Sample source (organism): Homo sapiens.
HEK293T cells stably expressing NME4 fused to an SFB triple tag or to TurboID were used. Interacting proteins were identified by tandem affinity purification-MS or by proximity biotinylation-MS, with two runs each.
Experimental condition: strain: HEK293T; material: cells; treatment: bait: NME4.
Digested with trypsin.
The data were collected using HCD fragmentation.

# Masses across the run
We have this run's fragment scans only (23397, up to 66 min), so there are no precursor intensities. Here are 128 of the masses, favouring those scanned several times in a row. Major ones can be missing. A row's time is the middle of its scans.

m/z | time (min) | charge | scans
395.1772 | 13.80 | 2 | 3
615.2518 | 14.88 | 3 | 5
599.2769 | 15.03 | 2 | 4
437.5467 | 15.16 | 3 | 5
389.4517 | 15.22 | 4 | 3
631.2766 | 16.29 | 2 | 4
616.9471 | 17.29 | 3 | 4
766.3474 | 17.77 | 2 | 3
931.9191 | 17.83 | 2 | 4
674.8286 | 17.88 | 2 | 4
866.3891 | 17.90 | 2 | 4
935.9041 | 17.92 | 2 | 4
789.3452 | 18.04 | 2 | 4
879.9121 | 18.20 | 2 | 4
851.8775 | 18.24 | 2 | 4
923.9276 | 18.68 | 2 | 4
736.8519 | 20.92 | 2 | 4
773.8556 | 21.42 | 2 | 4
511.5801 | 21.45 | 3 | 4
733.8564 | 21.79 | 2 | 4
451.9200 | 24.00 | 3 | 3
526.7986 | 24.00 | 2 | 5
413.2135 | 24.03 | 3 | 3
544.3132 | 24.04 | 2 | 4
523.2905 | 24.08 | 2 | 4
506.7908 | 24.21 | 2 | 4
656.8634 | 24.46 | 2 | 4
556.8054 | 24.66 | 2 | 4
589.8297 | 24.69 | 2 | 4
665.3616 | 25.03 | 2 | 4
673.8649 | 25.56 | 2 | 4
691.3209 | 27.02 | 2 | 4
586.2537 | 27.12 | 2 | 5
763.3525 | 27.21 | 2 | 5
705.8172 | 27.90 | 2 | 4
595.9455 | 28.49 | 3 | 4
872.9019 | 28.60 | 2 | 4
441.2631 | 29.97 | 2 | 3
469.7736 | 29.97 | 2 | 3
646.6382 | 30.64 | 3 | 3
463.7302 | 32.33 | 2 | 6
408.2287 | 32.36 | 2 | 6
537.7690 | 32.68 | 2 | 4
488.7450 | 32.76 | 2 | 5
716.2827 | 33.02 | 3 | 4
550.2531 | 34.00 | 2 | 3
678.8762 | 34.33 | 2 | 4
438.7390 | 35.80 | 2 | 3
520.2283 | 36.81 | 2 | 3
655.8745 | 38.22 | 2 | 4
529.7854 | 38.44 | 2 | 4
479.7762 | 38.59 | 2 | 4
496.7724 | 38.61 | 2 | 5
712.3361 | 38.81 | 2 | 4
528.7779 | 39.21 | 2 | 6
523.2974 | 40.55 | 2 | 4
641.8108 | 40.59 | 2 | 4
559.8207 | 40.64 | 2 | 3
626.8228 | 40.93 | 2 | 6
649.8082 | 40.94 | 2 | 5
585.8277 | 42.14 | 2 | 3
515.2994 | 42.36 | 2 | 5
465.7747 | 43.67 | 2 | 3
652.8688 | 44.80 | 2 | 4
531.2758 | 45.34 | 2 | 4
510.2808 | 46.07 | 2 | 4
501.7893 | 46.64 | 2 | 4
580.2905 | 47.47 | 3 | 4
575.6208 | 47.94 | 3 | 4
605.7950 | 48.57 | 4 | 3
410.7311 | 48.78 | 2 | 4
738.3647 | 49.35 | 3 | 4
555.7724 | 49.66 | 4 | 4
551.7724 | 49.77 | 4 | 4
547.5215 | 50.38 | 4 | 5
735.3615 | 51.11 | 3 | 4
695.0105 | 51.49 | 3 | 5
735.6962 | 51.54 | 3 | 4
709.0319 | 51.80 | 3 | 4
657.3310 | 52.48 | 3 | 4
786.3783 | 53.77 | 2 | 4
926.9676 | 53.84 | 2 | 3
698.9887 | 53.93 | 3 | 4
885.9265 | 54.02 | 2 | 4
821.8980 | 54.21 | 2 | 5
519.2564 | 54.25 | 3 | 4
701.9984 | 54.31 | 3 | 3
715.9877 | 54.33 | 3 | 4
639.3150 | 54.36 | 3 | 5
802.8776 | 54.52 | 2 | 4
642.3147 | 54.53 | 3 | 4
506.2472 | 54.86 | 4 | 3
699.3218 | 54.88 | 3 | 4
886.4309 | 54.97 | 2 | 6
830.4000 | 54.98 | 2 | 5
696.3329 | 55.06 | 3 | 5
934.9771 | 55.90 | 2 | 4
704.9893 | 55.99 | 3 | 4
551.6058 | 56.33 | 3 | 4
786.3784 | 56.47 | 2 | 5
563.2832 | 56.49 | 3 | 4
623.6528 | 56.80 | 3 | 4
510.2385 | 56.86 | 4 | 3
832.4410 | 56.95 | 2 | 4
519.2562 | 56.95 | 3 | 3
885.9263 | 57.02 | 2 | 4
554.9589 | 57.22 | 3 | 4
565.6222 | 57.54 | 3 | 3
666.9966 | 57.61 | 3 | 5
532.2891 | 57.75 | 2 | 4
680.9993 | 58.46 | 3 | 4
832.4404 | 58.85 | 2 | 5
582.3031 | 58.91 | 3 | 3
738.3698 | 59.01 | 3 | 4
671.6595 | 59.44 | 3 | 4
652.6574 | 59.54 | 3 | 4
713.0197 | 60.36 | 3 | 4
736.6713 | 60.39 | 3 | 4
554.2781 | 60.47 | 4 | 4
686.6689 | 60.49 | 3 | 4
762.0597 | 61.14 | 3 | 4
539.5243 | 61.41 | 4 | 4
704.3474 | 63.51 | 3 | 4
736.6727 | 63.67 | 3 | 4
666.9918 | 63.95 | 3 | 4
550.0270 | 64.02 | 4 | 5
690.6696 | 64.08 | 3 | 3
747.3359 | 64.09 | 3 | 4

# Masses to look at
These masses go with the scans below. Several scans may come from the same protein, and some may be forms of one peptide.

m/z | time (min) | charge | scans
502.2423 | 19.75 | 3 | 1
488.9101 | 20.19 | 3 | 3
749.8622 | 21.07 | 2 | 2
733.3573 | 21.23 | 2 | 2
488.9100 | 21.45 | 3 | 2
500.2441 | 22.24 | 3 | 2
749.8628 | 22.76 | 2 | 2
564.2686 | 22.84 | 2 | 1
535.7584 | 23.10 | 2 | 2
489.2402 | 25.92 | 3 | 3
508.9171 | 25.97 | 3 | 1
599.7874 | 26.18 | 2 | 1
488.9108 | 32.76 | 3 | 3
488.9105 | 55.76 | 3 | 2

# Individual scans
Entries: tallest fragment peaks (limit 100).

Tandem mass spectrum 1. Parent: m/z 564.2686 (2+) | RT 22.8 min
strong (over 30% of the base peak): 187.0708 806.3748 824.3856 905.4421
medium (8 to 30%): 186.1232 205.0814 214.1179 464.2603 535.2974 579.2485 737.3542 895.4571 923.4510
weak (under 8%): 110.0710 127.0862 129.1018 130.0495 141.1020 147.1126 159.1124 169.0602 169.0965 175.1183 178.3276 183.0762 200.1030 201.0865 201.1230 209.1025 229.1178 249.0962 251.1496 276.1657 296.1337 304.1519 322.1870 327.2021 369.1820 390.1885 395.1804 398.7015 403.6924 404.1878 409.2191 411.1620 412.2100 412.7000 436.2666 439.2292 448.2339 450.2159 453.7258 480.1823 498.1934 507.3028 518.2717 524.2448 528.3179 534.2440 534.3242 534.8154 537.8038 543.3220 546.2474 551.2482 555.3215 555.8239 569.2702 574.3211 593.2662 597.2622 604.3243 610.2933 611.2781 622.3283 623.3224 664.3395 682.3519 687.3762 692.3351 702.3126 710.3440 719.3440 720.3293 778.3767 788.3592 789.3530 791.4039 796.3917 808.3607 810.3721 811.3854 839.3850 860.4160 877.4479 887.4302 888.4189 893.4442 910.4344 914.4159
Putative peptide: NVIHASDSVEG 99%
From: Nucleoside diphosphate kinase, mitochondrial (NME4, O00746)
What each peak is:
- 110.0710: imm(H)
- 186.1232: a2
- 187.0708: y2-H2O
- 201.1230: int VE-CO
- 205.0814: y2
- 209.1025: int HA
- 214.1179: b2
- 229.1178: int VE
- 251.1496: int IH
- 296.1337: int HAS
- 304.1519: y3
- 322.1870: int IHA
- 327.2021: b3
- 369.1820: b7²⁺
- 403.6924: b8-H2O²⁺
- 404.1878: b8-NH3²⁺
- 409.2191: int IHAS
- 411.1620: int HASD
- 412.7000: b8²⁺
- 436.2666: a4
- 464.2603: b4
- 507.3028: a5
- 518.2717: b5-NH3
- 535.2974: b5
- 604.3243: b6-H2O
- 622.3283: b6
- 719.3440: b7-H2O
- 720.3293: b7-NH3
- 737.3542: b7
- 796.3917: a8
- 806.3748: b8-H2O
- 824.3856: b8
- 895.4571: a9
- 905.4421: b9-H2O
- 914.4159: y9
- 923.4510: b9

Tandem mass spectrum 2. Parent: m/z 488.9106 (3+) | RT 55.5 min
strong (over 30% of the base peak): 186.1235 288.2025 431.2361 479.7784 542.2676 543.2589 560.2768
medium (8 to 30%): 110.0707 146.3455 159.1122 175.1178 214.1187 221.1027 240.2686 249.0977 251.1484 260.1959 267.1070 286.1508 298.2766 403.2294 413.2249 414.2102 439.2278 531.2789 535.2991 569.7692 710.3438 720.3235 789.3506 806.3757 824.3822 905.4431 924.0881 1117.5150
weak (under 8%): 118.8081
Putative peptide: NVIHASDS(-h2o)VEGAQR 35%; NVIHASD(-h2o)SVEGAQR 25%; NVIHAS(-h2o)DSVEGAQR 25%
The peaks do not settle the modification site.
From: Nucleoside diphosphate kinase, mitochondrial (NME4, O00746)
What each peak is, taking the likeliest candidate:
- 110.0707: imm(H)
- 175.1178: y1
- 186.1235: a2
- 214.1187: b2
- 251.1484: int IH
- 286.1508: y2-NH3
- 413.2249: y4-H2O
- 414.2102: y4-NH3
- 431.2361: y4
- 535.2991: b5
- 542.2676: y5-H2O
- 543.2589: y5-NH3
- 560.2768: y5
- 569.7692: y11²⁺
- 720.3235: b7-NH3
- 789.3506: b8-NH3
- 806.3757: b8
- 905.4431: b9

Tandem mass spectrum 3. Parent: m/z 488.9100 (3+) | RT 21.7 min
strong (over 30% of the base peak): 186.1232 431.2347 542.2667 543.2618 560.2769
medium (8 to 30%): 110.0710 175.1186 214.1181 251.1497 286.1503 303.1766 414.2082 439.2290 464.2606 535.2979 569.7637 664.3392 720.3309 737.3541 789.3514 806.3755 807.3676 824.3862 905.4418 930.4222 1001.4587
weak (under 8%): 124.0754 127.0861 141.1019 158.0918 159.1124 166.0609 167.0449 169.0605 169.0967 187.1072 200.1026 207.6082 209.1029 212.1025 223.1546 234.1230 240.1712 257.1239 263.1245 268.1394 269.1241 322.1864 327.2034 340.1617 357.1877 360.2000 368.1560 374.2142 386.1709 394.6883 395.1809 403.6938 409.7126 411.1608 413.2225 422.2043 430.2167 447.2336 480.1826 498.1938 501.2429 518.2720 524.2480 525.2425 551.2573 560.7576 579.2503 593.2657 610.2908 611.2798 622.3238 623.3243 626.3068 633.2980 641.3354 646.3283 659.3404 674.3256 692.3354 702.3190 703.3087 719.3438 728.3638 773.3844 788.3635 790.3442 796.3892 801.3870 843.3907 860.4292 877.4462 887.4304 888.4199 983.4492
Against scan 1, the neutral mass is about 337.19 Da heavier. Recurring here: that scan's b2, b3, b4, b5, b6 and b7.
Putative peptide: NVIHASDS(-h2o)VEGAQR 85%
From: Nucleoside diphosphate kinase, mitochondrial (NME4, O00746)
What each peak is:
- 110.0710: imm(H)
- 141.1019: int S(-h2o)V-CO
- 158.0918: y1-NH3
- 169.0967: int S(-h2o)V
- 175.1186: y1
- 186.1232: a2
- 200.1026: int AQ
- 207.6082: y4-NH3²⁺
- 209.1029: int HA
- 214.1181: b2
- 223.1546: int IH-CO
- 251.1497: int IH
- 257.1239: int GAQ
- 286.1503: y2-NH3
- 303.1766: y2
- 322.1864: int IHA
- 327.2034: b3
- 357.1877: y3-NH3
- 374.2142: y3
- 394.6883: b8-H2O²⁺
- 395.1809: b8-NH3²⁺
- 403.6938: b8²⁺
- 411.1608: int HASD
- 413.2225: y4-H2O
- 414.2082: y4-NH3
- 422.2043: y8²⁺
- 431.2347: y4
- 447.2336: b4-NH3
- 464.2606: b4
- 518.2720: b5-NH3
- 535.2979: b5
- 542.2667: y5-H2O
- 560.2769: y5
- 560.7576: y11-H2O²⁺
- 569.7637: y11²⁺
- 622.3238: b6
- 626.3068: y12²⁺
- 641.3354: y6-H2O
- 659.3404: y6
- 719.3438: b7-H2O
- 720.3309: b7-NH3
- 728.3638: y7
- 737.3541: b7
- 788.3635: b8-H2O
- 789.3514: b8-NH3
- 806.3755: b8
- 843.3907: y8
- 877.4462: a9
- 887.4304: b9-H2O
- 888.4199: b9-NH3
- 905.4418: b9
- 930.4222: y9
- 983.4492: y10-H2O
- 1001.4587: y10

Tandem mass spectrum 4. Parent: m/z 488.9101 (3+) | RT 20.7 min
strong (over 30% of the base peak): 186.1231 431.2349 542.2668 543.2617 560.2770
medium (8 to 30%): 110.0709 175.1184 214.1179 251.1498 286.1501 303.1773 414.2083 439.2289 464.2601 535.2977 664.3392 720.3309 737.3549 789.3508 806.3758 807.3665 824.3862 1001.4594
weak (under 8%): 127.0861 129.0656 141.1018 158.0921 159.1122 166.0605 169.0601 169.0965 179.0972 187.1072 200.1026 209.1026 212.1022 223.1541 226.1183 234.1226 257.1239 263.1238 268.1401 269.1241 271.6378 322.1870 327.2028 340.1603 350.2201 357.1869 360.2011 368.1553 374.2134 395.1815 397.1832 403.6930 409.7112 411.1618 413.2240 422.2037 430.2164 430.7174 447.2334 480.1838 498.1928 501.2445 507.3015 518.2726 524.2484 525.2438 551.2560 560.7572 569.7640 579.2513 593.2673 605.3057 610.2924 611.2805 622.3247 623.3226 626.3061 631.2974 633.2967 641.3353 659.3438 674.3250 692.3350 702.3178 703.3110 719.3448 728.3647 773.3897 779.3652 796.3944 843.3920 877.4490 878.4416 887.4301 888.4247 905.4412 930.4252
The same precursor as scan 3. Shared peaks include scan 3's y6, y7, y8, y8²⁺, y9, y10, y11²⁺ and y12²⁺.
Putative peptide: NVIHASDS(-h2o)VEGAQR 70%; NVIHASDSVE(-h2o)GAQR 15%
The peaks do not settle the modification site.
From: Nucleoside diphosphate kinase, mitochondrial (NME4, O00746)
What each peak is, taking the likeliest candidate:
- 110.0709: imm(H)
- 129.0656: int GA
- 141.1018: int S(-h2o)V-CO
- 158.0921: y1-NH3
- 169.0965: int S(-h2o)V
- 175.1184: y1
- 179.0972: y3-NH3²⁺
- 186.1231: a2
- 200.1026: int AQ
- 209.1026: int HA
- 214.1179: b2
- 223.1541: int IH-CO
- 251.1498: int IH
- 257.1239: int GAQ
- 271.6378: y5-H2O²⁺
- 286.1501: y2-NH3
- 303.1773: y2
- 322.1870: int IHA
- 327.2028: b3
- 350.2201: int VIH
- 357.1869: y3-NH3
- 374.2134: y3
- 395.1815: b8-NH3²⁺
- 403.6930: b8²⁺
- 411.1618: int HASD
- 413.2240: y4-H2O
- 414.2083: y4-NH3
- 422.2037: y8²⁺
- 431.2349: y4
- 447.2334: b4-NH3
- 464.2601: b4
- 507.3015: a5
- 518.2726: b5-NH3
- 535.2977: b5
- 542.2668: y5-H2O
- 560.2770: y5
- 560.7572: y11-H2O²⁺
- 569.7640: y11²⁺
- 605.3057: b6-NH3
- 622.3247: b6
- 626.3061: y12²⁺
- 641.3353: y6-H2O
- 659.3438: y6
- 719.3448: b7-H2O
- 720.3309: b7-NH3
- 728.3647: y7
- 737.3549: b7
- 789.3508: b8-NH3
- 806.3758: b8
- 843.3920: y8
- 877.4490: a9
- 887.4301: b9-H2O
- 888.4247: b9-NH3
- 905.4412: b9
- 930.4252: y9
- 1001.4594: y10

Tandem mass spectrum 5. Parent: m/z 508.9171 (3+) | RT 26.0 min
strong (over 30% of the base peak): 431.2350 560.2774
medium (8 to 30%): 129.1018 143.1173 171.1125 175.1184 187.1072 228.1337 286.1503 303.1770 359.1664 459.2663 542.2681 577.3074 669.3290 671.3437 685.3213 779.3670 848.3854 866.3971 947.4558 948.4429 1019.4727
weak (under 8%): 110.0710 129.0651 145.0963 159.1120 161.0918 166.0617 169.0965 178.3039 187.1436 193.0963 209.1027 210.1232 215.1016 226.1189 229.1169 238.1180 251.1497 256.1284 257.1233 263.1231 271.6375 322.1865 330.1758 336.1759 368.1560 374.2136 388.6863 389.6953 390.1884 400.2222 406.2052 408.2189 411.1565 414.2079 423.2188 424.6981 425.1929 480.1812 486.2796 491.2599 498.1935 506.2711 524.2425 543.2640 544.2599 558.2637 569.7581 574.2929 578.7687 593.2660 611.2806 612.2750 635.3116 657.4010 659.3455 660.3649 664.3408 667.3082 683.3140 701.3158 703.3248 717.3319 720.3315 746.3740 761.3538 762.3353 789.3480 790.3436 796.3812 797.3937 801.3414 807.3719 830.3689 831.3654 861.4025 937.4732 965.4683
Relative to scan 3, the neutral mass is about 60.02 Da heavier. Shared peaks include that scan's y1, y2, y3, y4, y5 and y6. Shifted by that mass: scan 3's b8 to 866.3971, b9 to 965.4683.
Putative peptide: (ac)-NVIHASDSVEGAQR 85%
From: Nucleoside diphosphate kinase, mitochondrial (NME4, O00746)
What each peak is:
- 110.0710: imm(H)
- 129.0651: a1
- 159.1120: int SV-CO
- 169.0965: int SV-H2O
- 175.1184: y1
- 187.1072: int SV
- 209.1027: int HA
- 228.1337: a2
- 229.1169: int VE
- 238.1180: b2-H2O
- 251.1497: int IH
- 256.1284: b2
- 257.1233: int GAQ
- 271.6375: y5-H2O²⁺
- 286.1503: y2-NH3
- 303.1770: y2
- 322.1865: int IHA
- 330.1758: y6²⁺
- 374.2136: y3
- 390.1884: b7²⁺
- 414.2079: y4-NH3
- 424.6981: b8-H2O²⁺
- 425.1929: b8-NH3²⁺
- 431.2350: y4
- 506.2711: b4
- 542.2681: y5-H2O
- 560.2774: y5
- 569.7581: y11-H2O²⁺
- 577.3074: b5
- 578.7687: y11²⁺
- 635.3116: y12²⁺
- 659.3455: y6
- 664.3408: b6
- 667.3082: b13-NH3²⁺
- 746.3740: y7
- 761.3538: b7-H2O
- 762.3353: b7-NH3
- 779.3670: b7
- 848.3854: b8-H2O
- 861.4025: y8
- 866.3971: b8
- 937.4732: a9
- 947.4558: b9-H2O
- 948.4429: y9
- 965.4683: b9
- 1019.4727: y10

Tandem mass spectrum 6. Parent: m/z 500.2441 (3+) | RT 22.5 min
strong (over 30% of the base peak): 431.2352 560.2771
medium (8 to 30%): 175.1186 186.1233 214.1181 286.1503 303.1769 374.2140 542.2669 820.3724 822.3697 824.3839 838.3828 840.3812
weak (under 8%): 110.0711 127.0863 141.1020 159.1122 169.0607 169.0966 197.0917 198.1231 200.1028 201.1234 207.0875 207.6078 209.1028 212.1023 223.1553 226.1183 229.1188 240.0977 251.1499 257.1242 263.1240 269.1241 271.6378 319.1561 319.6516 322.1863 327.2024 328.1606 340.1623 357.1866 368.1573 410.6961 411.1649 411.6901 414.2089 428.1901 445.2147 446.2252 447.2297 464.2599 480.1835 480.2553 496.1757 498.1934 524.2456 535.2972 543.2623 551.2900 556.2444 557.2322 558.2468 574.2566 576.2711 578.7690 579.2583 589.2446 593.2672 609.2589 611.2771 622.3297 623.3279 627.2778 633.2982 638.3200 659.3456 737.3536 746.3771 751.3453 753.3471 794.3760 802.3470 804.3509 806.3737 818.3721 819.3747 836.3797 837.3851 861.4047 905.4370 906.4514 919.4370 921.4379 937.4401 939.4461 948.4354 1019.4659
Compared with scan 5, this peptide measures about 26.02 Da lighter. Shared peaks include scan 5's y3, y4, y5, y6, y7, y8, y9 and y10. Moved by the same mass: that scan's b4 to 480.2553, b5 to 551.2900, b6 to 638.3200, b7 to 753.3471, b8 to 840.3812.
Putative peptide: NVIH(ox)ASDSVEGAQR 70%
From: Nucleoside diphosphate kinase, mitochondrial (NME4, O00746), if the peptide is right
What each peak is:
- 110.0711: imm(H)
- 175.1186: y1
- 186.1233: a2
- 197.0917: b2-NH3
- 200.1028: int AQ
- 201.1234: int VE-CO
- 207.6078: y4-NH3²⁺
- 214.1181: b2
- 229.1188: int VE
- 257.1242: int GAQ
- 271.6378: y5-H2O²⁺
- 286.1503: y2-NH3
- 303.1769: y2
- 327.2024: b3
- 357.1866: y3-NH3
- 374.2140: y3
- 411.6901: b8-H2O²⁺
- 414.2089: y4-NH3
- 431.2352: y4
- 480.2553: b4
- 542.2669: y5-H2O
- 551.2900: b5
- 560.2771: y5
- 638.3200: b6
- 659.3456: y6
- 746.3771: y7
- 753.3471: b7
- 822.3697: b8-H2O
- 840.3812: b8
- 861.4047: y8
- 921.4379: b9-H2O
- 939.4461: b9
- 948.4354: y9
- 1019.4659: y10

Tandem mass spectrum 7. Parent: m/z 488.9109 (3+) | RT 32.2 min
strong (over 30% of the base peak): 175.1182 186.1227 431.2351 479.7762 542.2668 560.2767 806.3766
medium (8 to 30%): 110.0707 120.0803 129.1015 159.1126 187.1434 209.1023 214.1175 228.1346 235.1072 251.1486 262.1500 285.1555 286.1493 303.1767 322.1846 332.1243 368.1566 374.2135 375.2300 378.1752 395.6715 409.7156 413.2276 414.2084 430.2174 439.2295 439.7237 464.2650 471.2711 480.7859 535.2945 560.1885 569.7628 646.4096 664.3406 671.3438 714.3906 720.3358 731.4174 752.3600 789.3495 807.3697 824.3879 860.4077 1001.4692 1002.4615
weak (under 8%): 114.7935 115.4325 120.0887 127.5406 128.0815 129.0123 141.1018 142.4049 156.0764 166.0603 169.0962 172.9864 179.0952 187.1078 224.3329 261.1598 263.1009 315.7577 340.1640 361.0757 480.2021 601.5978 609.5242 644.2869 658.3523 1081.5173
Putative peptide: NVIHASDS(-h2o)VEGAQR 35%; NVIHASD(-h2o)SVEGAQR 25%; NVIHAS(-h2o)DSVEGAQR 20%; NVIHASDSVE(-h2o)GAQR 5%
The peaks do not settle the modification site.
From: Nucleoside diphosphate kinase, mitochondrial (NME4, O00746)
What each peak is, taking the likeliest candidate:
- 110.0707: imm(H)
- 141.1018: int S(-h2o)V-CO
- 169.0962: int S(-h2o)V
- 175.1182: y1
- 179.0952: y3-NH3²⁺
- 186.1227: a2
- 209.1023: int HA
- 214.1175: b2
- 251.1486: int IH
- 286.1493: y2-NH3
- 303.1767: y2
- 322.1846: int IHA
- 374.2135: y3
- 413.2276: y4-H2O
- 414.2084: y4-NH3
- 431.2351: y4
- 464.2650: b4
- 535.2945: b5
- 542.2668: y5-H2O
- 560.2767: y5
- 569.7628: y11²⁺
- 720.3358: b7-NH3
- 789.3495: b8-NH3
- 806.3766: b8
- 1001.4692: y10

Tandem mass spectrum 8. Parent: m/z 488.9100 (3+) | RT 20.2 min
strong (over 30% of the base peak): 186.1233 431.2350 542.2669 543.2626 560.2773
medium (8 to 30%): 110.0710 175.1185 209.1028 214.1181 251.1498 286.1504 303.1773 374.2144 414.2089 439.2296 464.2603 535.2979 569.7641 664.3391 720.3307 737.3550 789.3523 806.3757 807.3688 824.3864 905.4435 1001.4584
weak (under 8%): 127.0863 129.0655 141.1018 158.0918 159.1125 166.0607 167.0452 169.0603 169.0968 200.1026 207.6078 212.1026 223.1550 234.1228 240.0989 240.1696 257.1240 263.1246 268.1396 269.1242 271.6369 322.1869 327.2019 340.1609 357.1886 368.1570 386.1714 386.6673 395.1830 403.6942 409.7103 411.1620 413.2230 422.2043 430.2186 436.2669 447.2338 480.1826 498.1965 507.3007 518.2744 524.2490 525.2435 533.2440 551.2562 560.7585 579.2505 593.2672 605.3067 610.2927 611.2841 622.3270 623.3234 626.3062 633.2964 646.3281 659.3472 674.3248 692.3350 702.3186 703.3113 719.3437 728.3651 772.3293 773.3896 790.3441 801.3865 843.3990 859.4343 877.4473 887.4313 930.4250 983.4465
The same precursor as scan 3, but 2 min earlier. Shared peaks include that scan's y6, y7, y8, y8²⁺, y9, y10, y11²⁺ and y12²⁺.
Putative peptide: NVIHASDS(-h2o)VEGAQR 80%; NVIHASDSVE(-h2o)GAQR 10%
The peaks do not settle the modification site.
From: Nucleoside diphosphate kinase, mitochondrial (NME4, O00746)
What each peak is, taking the likeliest candidate:
- 110.0710: imm(H)
- 129.0655: int GA
- 141.1018: int S(-h2o)V-CO
- 158.0918: y1-NH3
- 169.0968: int S(-h2o)V
- 175.1185: y1
- 186.1233: a2
- 200.1026: int AQ
- 207.6078: y4-NH3²⁺
- 209.1028: int HA
- 214.1181: b2
- 223.1550: int IH-CO
- 251.1498: int IH
- 257.1240: int GAQ
- 271.6369: y5-H2O²⁺
- 286.1504: y2-NH3
- 303.1773: y2
- 322.1869: int IHA
- 327.2019: b3
- 357.1886: y3-NH3
- 374.2144: y3
- 395.1830: b8-NH3²⁺
- 403.6942: b8²⁺
- 411.1620: int HASD
- 413.2230: y4-H2O
- 414.2089: y4-NH3
- 422.2043: y8²⁺
- 431.2350: y4
- 436.2669: a4
- 447.2338: b4-NH3
- 464.2603: b4
- 507.3007: a5
- 518.2744: b5-NH3
- 535.2979: b5
- 542.2669: y5-H2O
- 560.2773: y5
- 560.7585: y11-H2O²⁺
- 569.7641: y11²⁺
- 605.3067: b6-NH3
- 622.3270: b6
- 626.3062: y12²⁺
- 659.3472: y6
- 719.3437: b7-H2O
- 720.3307: b7-NH3
- 728.3651: y7
- 737.3550: b7
- 789.3523: b8-NH3
- 806.3757: b8
- 843.3990: y8
- 877.4473: a9
- 887.4313: b9-H2O
- 905.4435: b9
- 930.4250: y9
- 983.4465: y10-H2O
- 1001.4584: y10

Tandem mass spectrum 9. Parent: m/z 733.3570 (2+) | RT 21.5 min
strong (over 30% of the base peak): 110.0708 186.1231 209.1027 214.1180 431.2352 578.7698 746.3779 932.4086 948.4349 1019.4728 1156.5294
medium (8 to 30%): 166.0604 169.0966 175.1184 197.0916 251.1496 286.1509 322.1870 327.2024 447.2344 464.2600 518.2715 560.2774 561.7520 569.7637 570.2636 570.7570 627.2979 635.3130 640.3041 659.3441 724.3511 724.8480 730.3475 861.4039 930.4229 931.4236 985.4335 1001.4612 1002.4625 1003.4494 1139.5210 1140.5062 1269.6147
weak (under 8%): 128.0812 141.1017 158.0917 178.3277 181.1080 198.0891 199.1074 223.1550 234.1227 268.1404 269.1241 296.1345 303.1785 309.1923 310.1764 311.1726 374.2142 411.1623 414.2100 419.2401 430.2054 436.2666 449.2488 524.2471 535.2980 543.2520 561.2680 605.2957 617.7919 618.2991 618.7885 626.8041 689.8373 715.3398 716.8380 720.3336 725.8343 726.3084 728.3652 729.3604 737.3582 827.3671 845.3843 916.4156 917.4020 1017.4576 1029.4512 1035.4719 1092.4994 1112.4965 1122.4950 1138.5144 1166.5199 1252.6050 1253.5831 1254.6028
Putative peptide: no reliable match

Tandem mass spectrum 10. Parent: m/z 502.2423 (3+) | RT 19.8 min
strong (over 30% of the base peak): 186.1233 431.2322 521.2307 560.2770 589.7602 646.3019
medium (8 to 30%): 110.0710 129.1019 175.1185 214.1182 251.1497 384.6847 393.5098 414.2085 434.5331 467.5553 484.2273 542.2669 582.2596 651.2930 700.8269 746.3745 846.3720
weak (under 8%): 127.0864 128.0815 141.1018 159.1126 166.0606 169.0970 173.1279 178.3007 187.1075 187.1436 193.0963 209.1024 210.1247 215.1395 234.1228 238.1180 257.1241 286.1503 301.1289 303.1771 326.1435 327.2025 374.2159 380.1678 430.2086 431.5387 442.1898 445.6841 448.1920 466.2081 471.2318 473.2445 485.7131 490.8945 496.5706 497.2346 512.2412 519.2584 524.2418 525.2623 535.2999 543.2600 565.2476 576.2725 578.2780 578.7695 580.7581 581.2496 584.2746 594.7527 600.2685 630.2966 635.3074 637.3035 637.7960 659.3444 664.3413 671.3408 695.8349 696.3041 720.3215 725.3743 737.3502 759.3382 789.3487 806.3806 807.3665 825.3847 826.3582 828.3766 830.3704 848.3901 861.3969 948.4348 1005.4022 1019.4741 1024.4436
Compared with scan 5, this peptide measures about 20.02 Da lighter. Shared peaks include that scan's y1, y2, y3, y4, y5, y6 and y7. Shifted by that mass, divided by the ion's charge: that scan's b7 to 759.3382, b7²⁺ to 380.1678, b8 to 846.3720.
Putative peptide: NVIHASDSVEGAQR with a sodium ion in place of a proton (+21.982 Da); the site is not settled 90%
From: Nucleoside diphosphate kinase, mitochondrial (NME4, O00746)
What each peak is:
- 110.0710: imm(H)
- 159.1126: int SV-CO
- 169.0970: int SV-H2O
- 175.1185: y1
- 186.1233: a2
- 187.1075: int SV
- 209.1024: int HA
- 214.1182: b2
- 251.1497: int IH
- 257.1241: int GAQ
- 286.1503: y2-NH3
- 303.1771: y2
- 327.2025: b3
- 374.2159: y3
- 380.1678: b7²⁺
- 393.5098: y11³⁺
- 414.2085: y4-NH3
- 431.2322: y4
- 485.7131: y9²⁺
- 496.5706: precursor-NH3³⁺
- 521.2307: y10²⁺
- 535.2999: b5
- 542.2669: y5-H2O
- 560.2770: y5
- 580.7581: y11-H2O²⁺
- 581.2496: y11-NH3²⁺
- 589.7602: y11²⁺
- 637.3035: y12-H2O²⁺
- 637.7960: y12-NH3²⁺
- 646.3019: y12²⁺
- 659.3444: y6
- 695.8349: y13²⁺
- 746.3745: y7
- 759.3382: b7
- 846.3720: b8

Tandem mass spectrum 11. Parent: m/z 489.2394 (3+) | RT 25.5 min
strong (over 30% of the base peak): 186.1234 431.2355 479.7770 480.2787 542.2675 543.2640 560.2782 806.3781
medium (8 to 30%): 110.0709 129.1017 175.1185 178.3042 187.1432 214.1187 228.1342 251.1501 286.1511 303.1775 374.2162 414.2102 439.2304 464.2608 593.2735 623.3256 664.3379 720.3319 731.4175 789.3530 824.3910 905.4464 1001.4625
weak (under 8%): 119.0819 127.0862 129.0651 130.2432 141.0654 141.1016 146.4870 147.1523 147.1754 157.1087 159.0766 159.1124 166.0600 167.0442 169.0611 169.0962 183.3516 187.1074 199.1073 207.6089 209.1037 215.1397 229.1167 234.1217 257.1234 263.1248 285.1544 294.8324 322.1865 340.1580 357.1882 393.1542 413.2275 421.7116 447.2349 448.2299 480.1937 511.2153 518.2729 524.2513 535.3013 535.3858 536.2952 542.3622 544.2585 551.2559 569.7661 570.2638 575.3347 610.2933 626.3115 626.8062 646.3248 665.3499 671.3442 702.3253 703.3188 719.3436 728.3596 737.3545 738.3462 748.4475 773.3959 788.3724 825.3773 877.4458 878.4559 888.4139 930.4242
Putative peptide: no confident match

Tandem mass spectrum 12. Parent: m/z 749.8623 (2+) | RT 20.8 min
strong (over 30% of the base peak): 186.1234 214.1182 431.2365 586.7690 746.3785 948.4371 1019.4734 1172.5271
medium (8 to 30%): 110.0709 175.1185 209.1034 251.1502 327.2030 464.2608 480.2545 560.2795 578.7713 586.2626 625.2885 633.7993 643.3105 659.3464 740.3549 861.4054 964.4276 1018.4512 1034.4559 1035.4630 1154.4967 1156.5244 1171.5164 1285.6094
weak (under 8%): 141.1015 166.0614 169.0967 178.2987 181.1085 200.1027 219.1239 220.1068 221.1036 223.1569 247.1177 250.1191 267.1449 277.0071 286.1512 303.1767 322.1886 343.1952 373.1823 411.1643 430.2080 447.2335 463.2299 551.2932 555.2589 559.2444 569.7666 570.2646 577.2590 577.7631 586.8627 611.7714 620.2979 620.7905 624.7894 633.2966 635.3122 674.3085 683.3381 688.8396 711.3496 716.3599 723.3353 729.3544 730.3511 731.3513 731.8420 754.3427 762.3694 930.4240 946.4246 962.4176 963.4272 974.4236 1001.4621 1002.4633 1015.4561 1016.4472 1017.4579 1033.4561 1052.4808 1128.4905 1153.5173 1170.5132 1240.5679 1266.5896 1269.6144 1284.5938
Compared with scan 10, the neutral mass is about 6.00 Da lighter. Recurring here: that scan's b2, b3, y1, y2, y4, y5, y6 and y7. Moved by the same mass, divided by the ion's charge: that scan's y11²⁺ to 586.7690, y12²⁺ to 643.3105.
Putative peptide: NVIH(ox)ASDSVEGAQR 75%
From: Nucleoside diphosphate kinase, mitochondrial (NME4, O00746), if the peptide is right
What each peak is:
- 110.0709: imm(H)
- 175.1185: y1
- 186.1234: a2
- 200.1027: int AQ
- 214.1182: b2
- 267.1449: int IH(ox)
- 286.1512: y2-NH3
- 303.1767: y2
- 327.2030: b3
- 431.2365: y4
- 463.2299: b4-NH3
- 480.2545: b4
- 551.2932: b5
- 560.2795: y5
- 577.7631: y11-H2O²⁺
- 586.7690: y11²⁺
- 643.3105: y12²⁺
- 659.3464: y6
- 729.3544: y7-NH3
- 746.3785: y7
- 861.4054: y8
- 930.4240: y9-H2O
- 948.4371: y9
- 1001.4621: y10-H2O
- 1019.4734: y10
- 1172.5271: y11
- 1285.6094: y12

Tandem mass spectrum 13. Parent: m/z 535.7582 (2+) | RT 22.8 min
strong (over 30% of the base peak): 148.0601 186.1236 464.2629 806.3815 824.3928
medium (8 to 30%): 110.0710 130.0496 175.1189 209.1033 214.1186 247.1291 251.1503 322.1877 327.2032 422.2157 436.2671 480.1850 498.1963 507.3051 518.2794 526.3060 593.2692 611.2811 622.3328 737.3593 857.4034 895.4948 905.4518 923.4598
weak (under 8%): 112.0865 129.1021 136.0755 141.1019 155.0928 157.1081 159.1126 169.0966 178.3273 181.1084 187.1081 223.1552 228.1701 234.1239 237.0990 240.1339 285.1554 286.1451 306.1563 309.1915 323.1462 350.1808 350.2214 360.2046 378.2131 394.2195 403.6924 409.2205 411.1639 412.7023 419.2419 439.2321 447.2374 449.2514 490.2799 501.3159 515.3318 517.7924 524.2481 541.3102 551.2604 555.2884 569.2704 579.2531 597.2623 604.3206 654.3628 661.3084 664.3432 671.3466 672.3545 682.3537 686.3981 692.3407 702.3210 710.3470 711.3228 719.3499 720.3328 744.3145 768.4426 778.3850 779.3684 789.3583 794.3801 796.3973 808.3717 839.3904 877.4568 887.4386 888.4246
Compared with scan 1, this peptide measures about 57.02 Da lighter. Recurring here: scan 1's b2, b3, b4, b6, b7, b8, b8²⁺ and b9. Shifted by that mass: scan 1's y2 to 148.0601 (y1 here), y3 to 247.1291 (y2 here), y9 to 857.4034 (y8 here).
Putative peptide: NVIHASDSVE 99%
From: Nucleoside diphosphate kinase, mitochondrial (NME4, O00746)
What each peak is:
- 110.0710: imm(H)
- 130.0496: y1-H2O
- 148.0601: y1
- 159.1126: int SV-CO
- 169.0966: int SV-H2O
- 181.1084: int HA-CO
- 186.1236: a2
- 187.1081: int SV
- 209.1033: int HA
- 214.1186: b2
- 223.1552: int IH-CO
- 247.1291: y2
- 251.1503: int IH
- 309.1915: b3-H2O
- 322.1877: int IHA
- 327.2032: b3
- 350.2214: int VIH
- 403.6924: b8-H2O²⁺
- 409.2205: int IHAS
- 411.1639: int HASD
- 412.7023: b8²⁺
- 436.2671: a4
- 447.2374: b4-NH3
- 464.2629: b4
- 518.2794: b5-NH3
- 604.3206: b6-H2O
- 622.3328: b6
- 719.3499: b7-H2O
- 720.3328: b7-NH3
- 737.3593: b7
- 744.3145: y7
- 796.3973: a8
- 806.3815: b8-H2O
- 824.3928: b8
- 839.3904: y8-H2O
- 857.4034: y8
- 905.4518: b9-H2O
- 923.4598: b9

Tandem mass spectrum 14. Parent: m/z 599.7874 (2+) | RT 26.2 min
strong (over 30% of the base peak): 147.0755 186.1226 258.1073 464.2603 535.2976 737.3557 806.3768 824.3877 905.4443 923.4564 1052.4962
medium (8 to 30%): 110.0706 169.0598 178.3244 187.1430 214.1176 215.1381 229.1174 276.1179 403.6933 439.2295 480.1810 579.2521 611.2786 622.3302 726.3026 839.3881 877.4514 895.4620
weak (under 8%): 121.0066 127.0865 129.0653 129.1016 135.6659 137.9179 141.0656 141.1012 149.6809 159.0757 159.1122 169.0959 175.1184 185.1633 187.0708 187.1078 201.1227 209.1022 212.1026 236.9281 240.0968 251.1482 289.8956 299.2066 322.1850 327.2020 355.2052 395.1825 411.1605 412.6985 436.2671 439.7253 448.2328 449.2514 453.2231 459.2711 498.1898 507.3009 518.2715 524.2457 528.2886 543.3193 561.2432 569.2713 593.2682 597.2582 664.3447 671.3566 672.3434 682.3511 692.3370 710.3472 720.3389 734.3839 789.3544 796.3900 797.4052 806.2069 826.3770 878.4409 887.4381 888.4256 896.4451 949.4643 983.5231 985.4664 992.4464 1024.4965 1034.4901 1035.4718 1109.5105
Against scan 1, the neutral mass is about 71.04 Da heavier. Recurring here: that scan's b3, b4, b5, b6, b7, b8, b8²⁺ and b9. Shifted by that mass: that scan's y2 to 276.1179 (y3 here), y9 to 985.4664 (y10 here).
Putative peptide: NVIHASDSVEGA 99%
From: Nucleoside diphosphate kinase, mitochondrial (NME4, O00746)
What each peak is:
- 110.0706: imm(H)
- 129.0653: y2-H2O
- 141.0656: int AS-H2O
- 147.0755: y2
- 159.0757: int AS
- 159.1122: int SV-CO
- 169.0598: int EG-H2O
- 169.0959: int SV-H2O
- 186.1226: a2
- 187.0708: int EG
- 187.1078: int SV
- 201.1227: int VE-CO
- 209.1022: int HA
- 214.1176: b2
- 229.1174: int VE
- 251.1482: int IH
- 258.1073: y3-H2O
- 276.1179: y3
- 299.2066: a3
- 322.1850: int IHA
- 327.2020: b3
- 403.6933: b8-H2O²⁺
- 411.1605: int HASD
- 412.6985: b8²⁺
- 436.2671: a4
- 453.2231: b9-H2O²⁺
- 464.2603: b4
- 507.3009: a5
- 518.2715: b5-NH3
- 535.2976: b5
- 622.3302: b6
- 737.3557: b7
- 796.3900: a8
- 806.3768: b8-H2O
- 824.3877: b8
- 895.4620: a9
- 905.4443: b9-H2O
- 923.4564: b9
- 985.4664: y10
- 1024.4965: a10
- 1034.4901: b10-H2O
- 1035.4718: b10-NH3
- 1052.4962: b10
- 1109.5105: b11

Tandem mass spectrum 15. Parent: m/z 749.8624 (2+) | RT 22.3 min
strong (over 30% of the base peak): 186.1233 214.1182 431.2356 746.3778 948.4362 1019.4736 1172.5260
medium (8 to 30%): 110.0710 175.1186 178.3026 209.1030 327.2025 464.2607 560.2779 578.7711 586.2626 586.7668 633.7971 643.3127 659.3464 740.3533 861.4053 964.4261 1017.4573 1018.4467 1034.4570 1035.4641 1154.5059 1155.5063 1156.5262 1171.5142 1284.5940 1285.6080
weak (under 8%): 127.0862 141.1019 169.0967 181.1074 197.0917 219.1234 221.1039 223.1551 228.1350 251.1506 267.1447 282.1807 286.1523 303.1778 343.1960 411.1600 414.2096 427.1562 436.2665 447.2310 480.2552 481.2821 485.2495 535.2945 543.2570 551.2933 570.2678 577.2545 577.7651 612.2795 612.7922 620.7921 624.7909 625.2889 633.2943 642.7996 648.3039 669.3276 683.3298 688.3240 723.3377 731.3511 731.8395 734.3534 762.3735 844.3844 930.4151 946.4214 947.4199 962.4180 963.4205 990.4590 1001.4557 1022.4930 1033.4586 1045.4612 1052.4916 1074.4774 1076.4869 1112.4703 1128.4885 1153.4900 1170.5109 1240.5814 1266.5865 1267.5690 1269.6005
Relative to scan 10, the neutral mass is about 5.99 Da lighter. Recurring here: that scan's b2, b3, y1, y2, y4, y5, y6 and y7. Moved by the same mass, divided by the ion's charge: that scan's y11²⁺ to 586.7668, y12²⁺ to 643.3127.
Putative peptide: NVIH(ox)ASDSVEGAQR 60%
From: Nucleoside diphosphate kinase, mitochondrial (NME4, O00746), if the peptide is right
What each peak is:
- 110.0710: imm(H)
- 175.1186: y1
- 186.1233: a2
- 197.0917: b2-NH3
- 214.1182: b2
- 267.1447: int IH(ox)
- 286.1523: y2-NH3
- 303.1778: y2
- 327.2025: b3
- 414.2096: y4-NH3
- 427.1562: int H(ox)ASD
- 431.2356: y4
- 480.2552: b4
- 543.2570: y5-NH3
- 551.2933: b5
- 560.2779: y5
- 577.7651: y11-H2O²⁺
- 586.7668: y11²⁺
- 643.3127: y12²⁺
- 659.3464: y6
- 746.3778: y7
- 844.3844: y8-NH3
- 861.4053: y8
- 948.4362: y9
- 1001.4557: y10-H2O
- 1019.4736: y10
- 1155.5063: y11-NH3
- 1172.5260: y11
- 1285.6080: y12

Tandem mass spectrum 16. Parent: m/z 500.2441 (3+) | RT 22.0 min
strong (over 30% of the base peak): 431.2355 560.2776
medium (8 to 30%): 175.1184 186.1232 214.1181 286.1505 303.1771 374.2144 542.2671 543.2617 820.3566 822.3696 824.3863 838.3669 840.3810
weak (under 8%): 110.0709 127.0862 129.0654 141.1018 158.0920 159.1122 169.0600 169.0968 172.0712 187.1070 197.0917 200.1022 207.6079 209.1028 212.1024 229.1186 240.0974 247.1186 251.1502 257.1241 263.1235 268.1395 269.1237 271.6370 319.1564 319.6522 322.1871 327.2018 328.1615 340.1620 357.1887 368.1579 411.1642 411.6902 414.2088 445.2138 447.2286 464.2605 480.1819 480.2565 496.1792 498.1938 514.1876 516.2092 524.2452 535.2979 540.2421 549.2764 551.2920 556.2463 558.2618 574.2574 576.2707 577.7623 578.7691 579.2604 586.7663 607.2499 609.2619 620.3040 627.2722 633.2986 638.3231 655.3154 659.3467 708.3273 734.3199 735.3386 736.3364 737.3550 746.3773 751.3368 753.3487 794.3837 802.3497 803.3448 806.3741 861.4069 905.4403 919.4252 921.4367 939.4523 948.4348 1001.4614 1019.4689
Relative to scan 10, this peptide measures about 5.99 Da lighter. Shared peaks include scan 10's b3, y1, y2, y3, y4, y5, y6 and y7. Shifted by that mass, divided by the ion's charge: that scan's b7 to 753.3487, b8 to 840.3810, y11²⁺ to 586.7663.
Putative peptide: NVIH(ox)ASDSVEGAQR 90%
From: Nucleoside diphosphate kinase, mitochondrial (NME4, O00746)
What each peak is:
- 110.0709: imm(H)
- 129.0654: int GA
- 158.0920: y1-NH3
- 159.1122: int SV-CO
- 169.0968: int SV-H2O
- 175.1184: y1
- 186.1232: a2
- 187.1070: int SV
- 197.0917: b2-NH3
- 200.1022: int AQ
- 207.6079: y4-NH3²⁺
- 214.1181: b2
- 229.1186: int VE
- 257.1241: int GAQ
- 271.6370: y5-H2O²⁺
- 286.1505: y2-NH3
- 303.1771: y2
- 327.2018: b3
- 357.1887: y3-NH3
- 374.2144: y3
- 411.6902: b8-H2O²⁺
- 414.2088: y4-NH3
- 431.2355: y4
- 480.2565: b4
- 542.2671: y5-H2O
- 551.2920: b5
- 560.2776: y5
- 577.7623: y11-H2O²⁺
- 586.7663: y11²⁺
- 638.3231: b6
- 659.3467: y6
- 735.3386: b7-H2O
- 746.3773: y7
- 753.3487: b7
- 822.3696: b8-H2O
- 840.3810: b8
- 861.4069: y8
- 921.4367: b9-H2O
- 939.4523: b9
- 948.4348: y9
- 1001.4614: y10-H2O
- 1019.4689: y10

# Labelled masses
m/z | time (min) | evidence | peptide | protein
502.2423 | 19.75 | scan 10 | NVIHASDSVEGAQR, carrying a sodium ion in place of a proton (+21.982 Da) at an undetermined site | NME4
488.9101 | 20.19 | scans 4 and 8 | NVIHASDS(-h2o)VEGAQR (site uncertain) | NME4
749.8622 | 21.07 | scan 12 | NVIH(ox)ASDSVEGAQR (uncertain) | NME4, if the peptide is right
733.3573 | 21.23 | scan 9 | unassigned | -
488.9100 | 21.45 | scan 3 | NVIHASDS(-h2o)VEGAQR | NME4
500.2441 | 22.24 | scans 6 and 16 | NVIH(ox)ASDSVEGAQR | NME4
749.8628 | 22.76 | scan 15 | NVIH(ox)ASDSVEGAQR (uncertain) | NME4, if the peptide is right
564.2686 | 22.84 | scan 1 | NVIHASDSVEG | NME4
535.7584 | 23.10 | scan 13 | NVIHASDSVE | NME4
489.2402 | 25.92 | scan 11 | unassigned | -
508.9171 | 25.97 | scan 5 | (ac)-NVIHASDSVEGAQR | NME4
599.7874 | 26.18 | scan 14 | NVIHASDSVEGA | NME4
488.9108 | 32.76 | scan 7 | NVIHASDS(-h2o)VEGAQR (site uncertain) | NME4
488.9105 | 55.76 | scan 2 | NVIHASDS(-h2o)VEGAQR (site uncertain) | NME4

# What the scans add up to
- Scans 1, 2, 3, 4, 5, 7, 8, 10, 13, 14 and 16: 4 peptides of Nucleoside diphosphate kinase, mitochondrial (NME4, O00746). These scans cover residues 148-161 of its 187 residues. Scans 6, 12 and 15 may belong here too.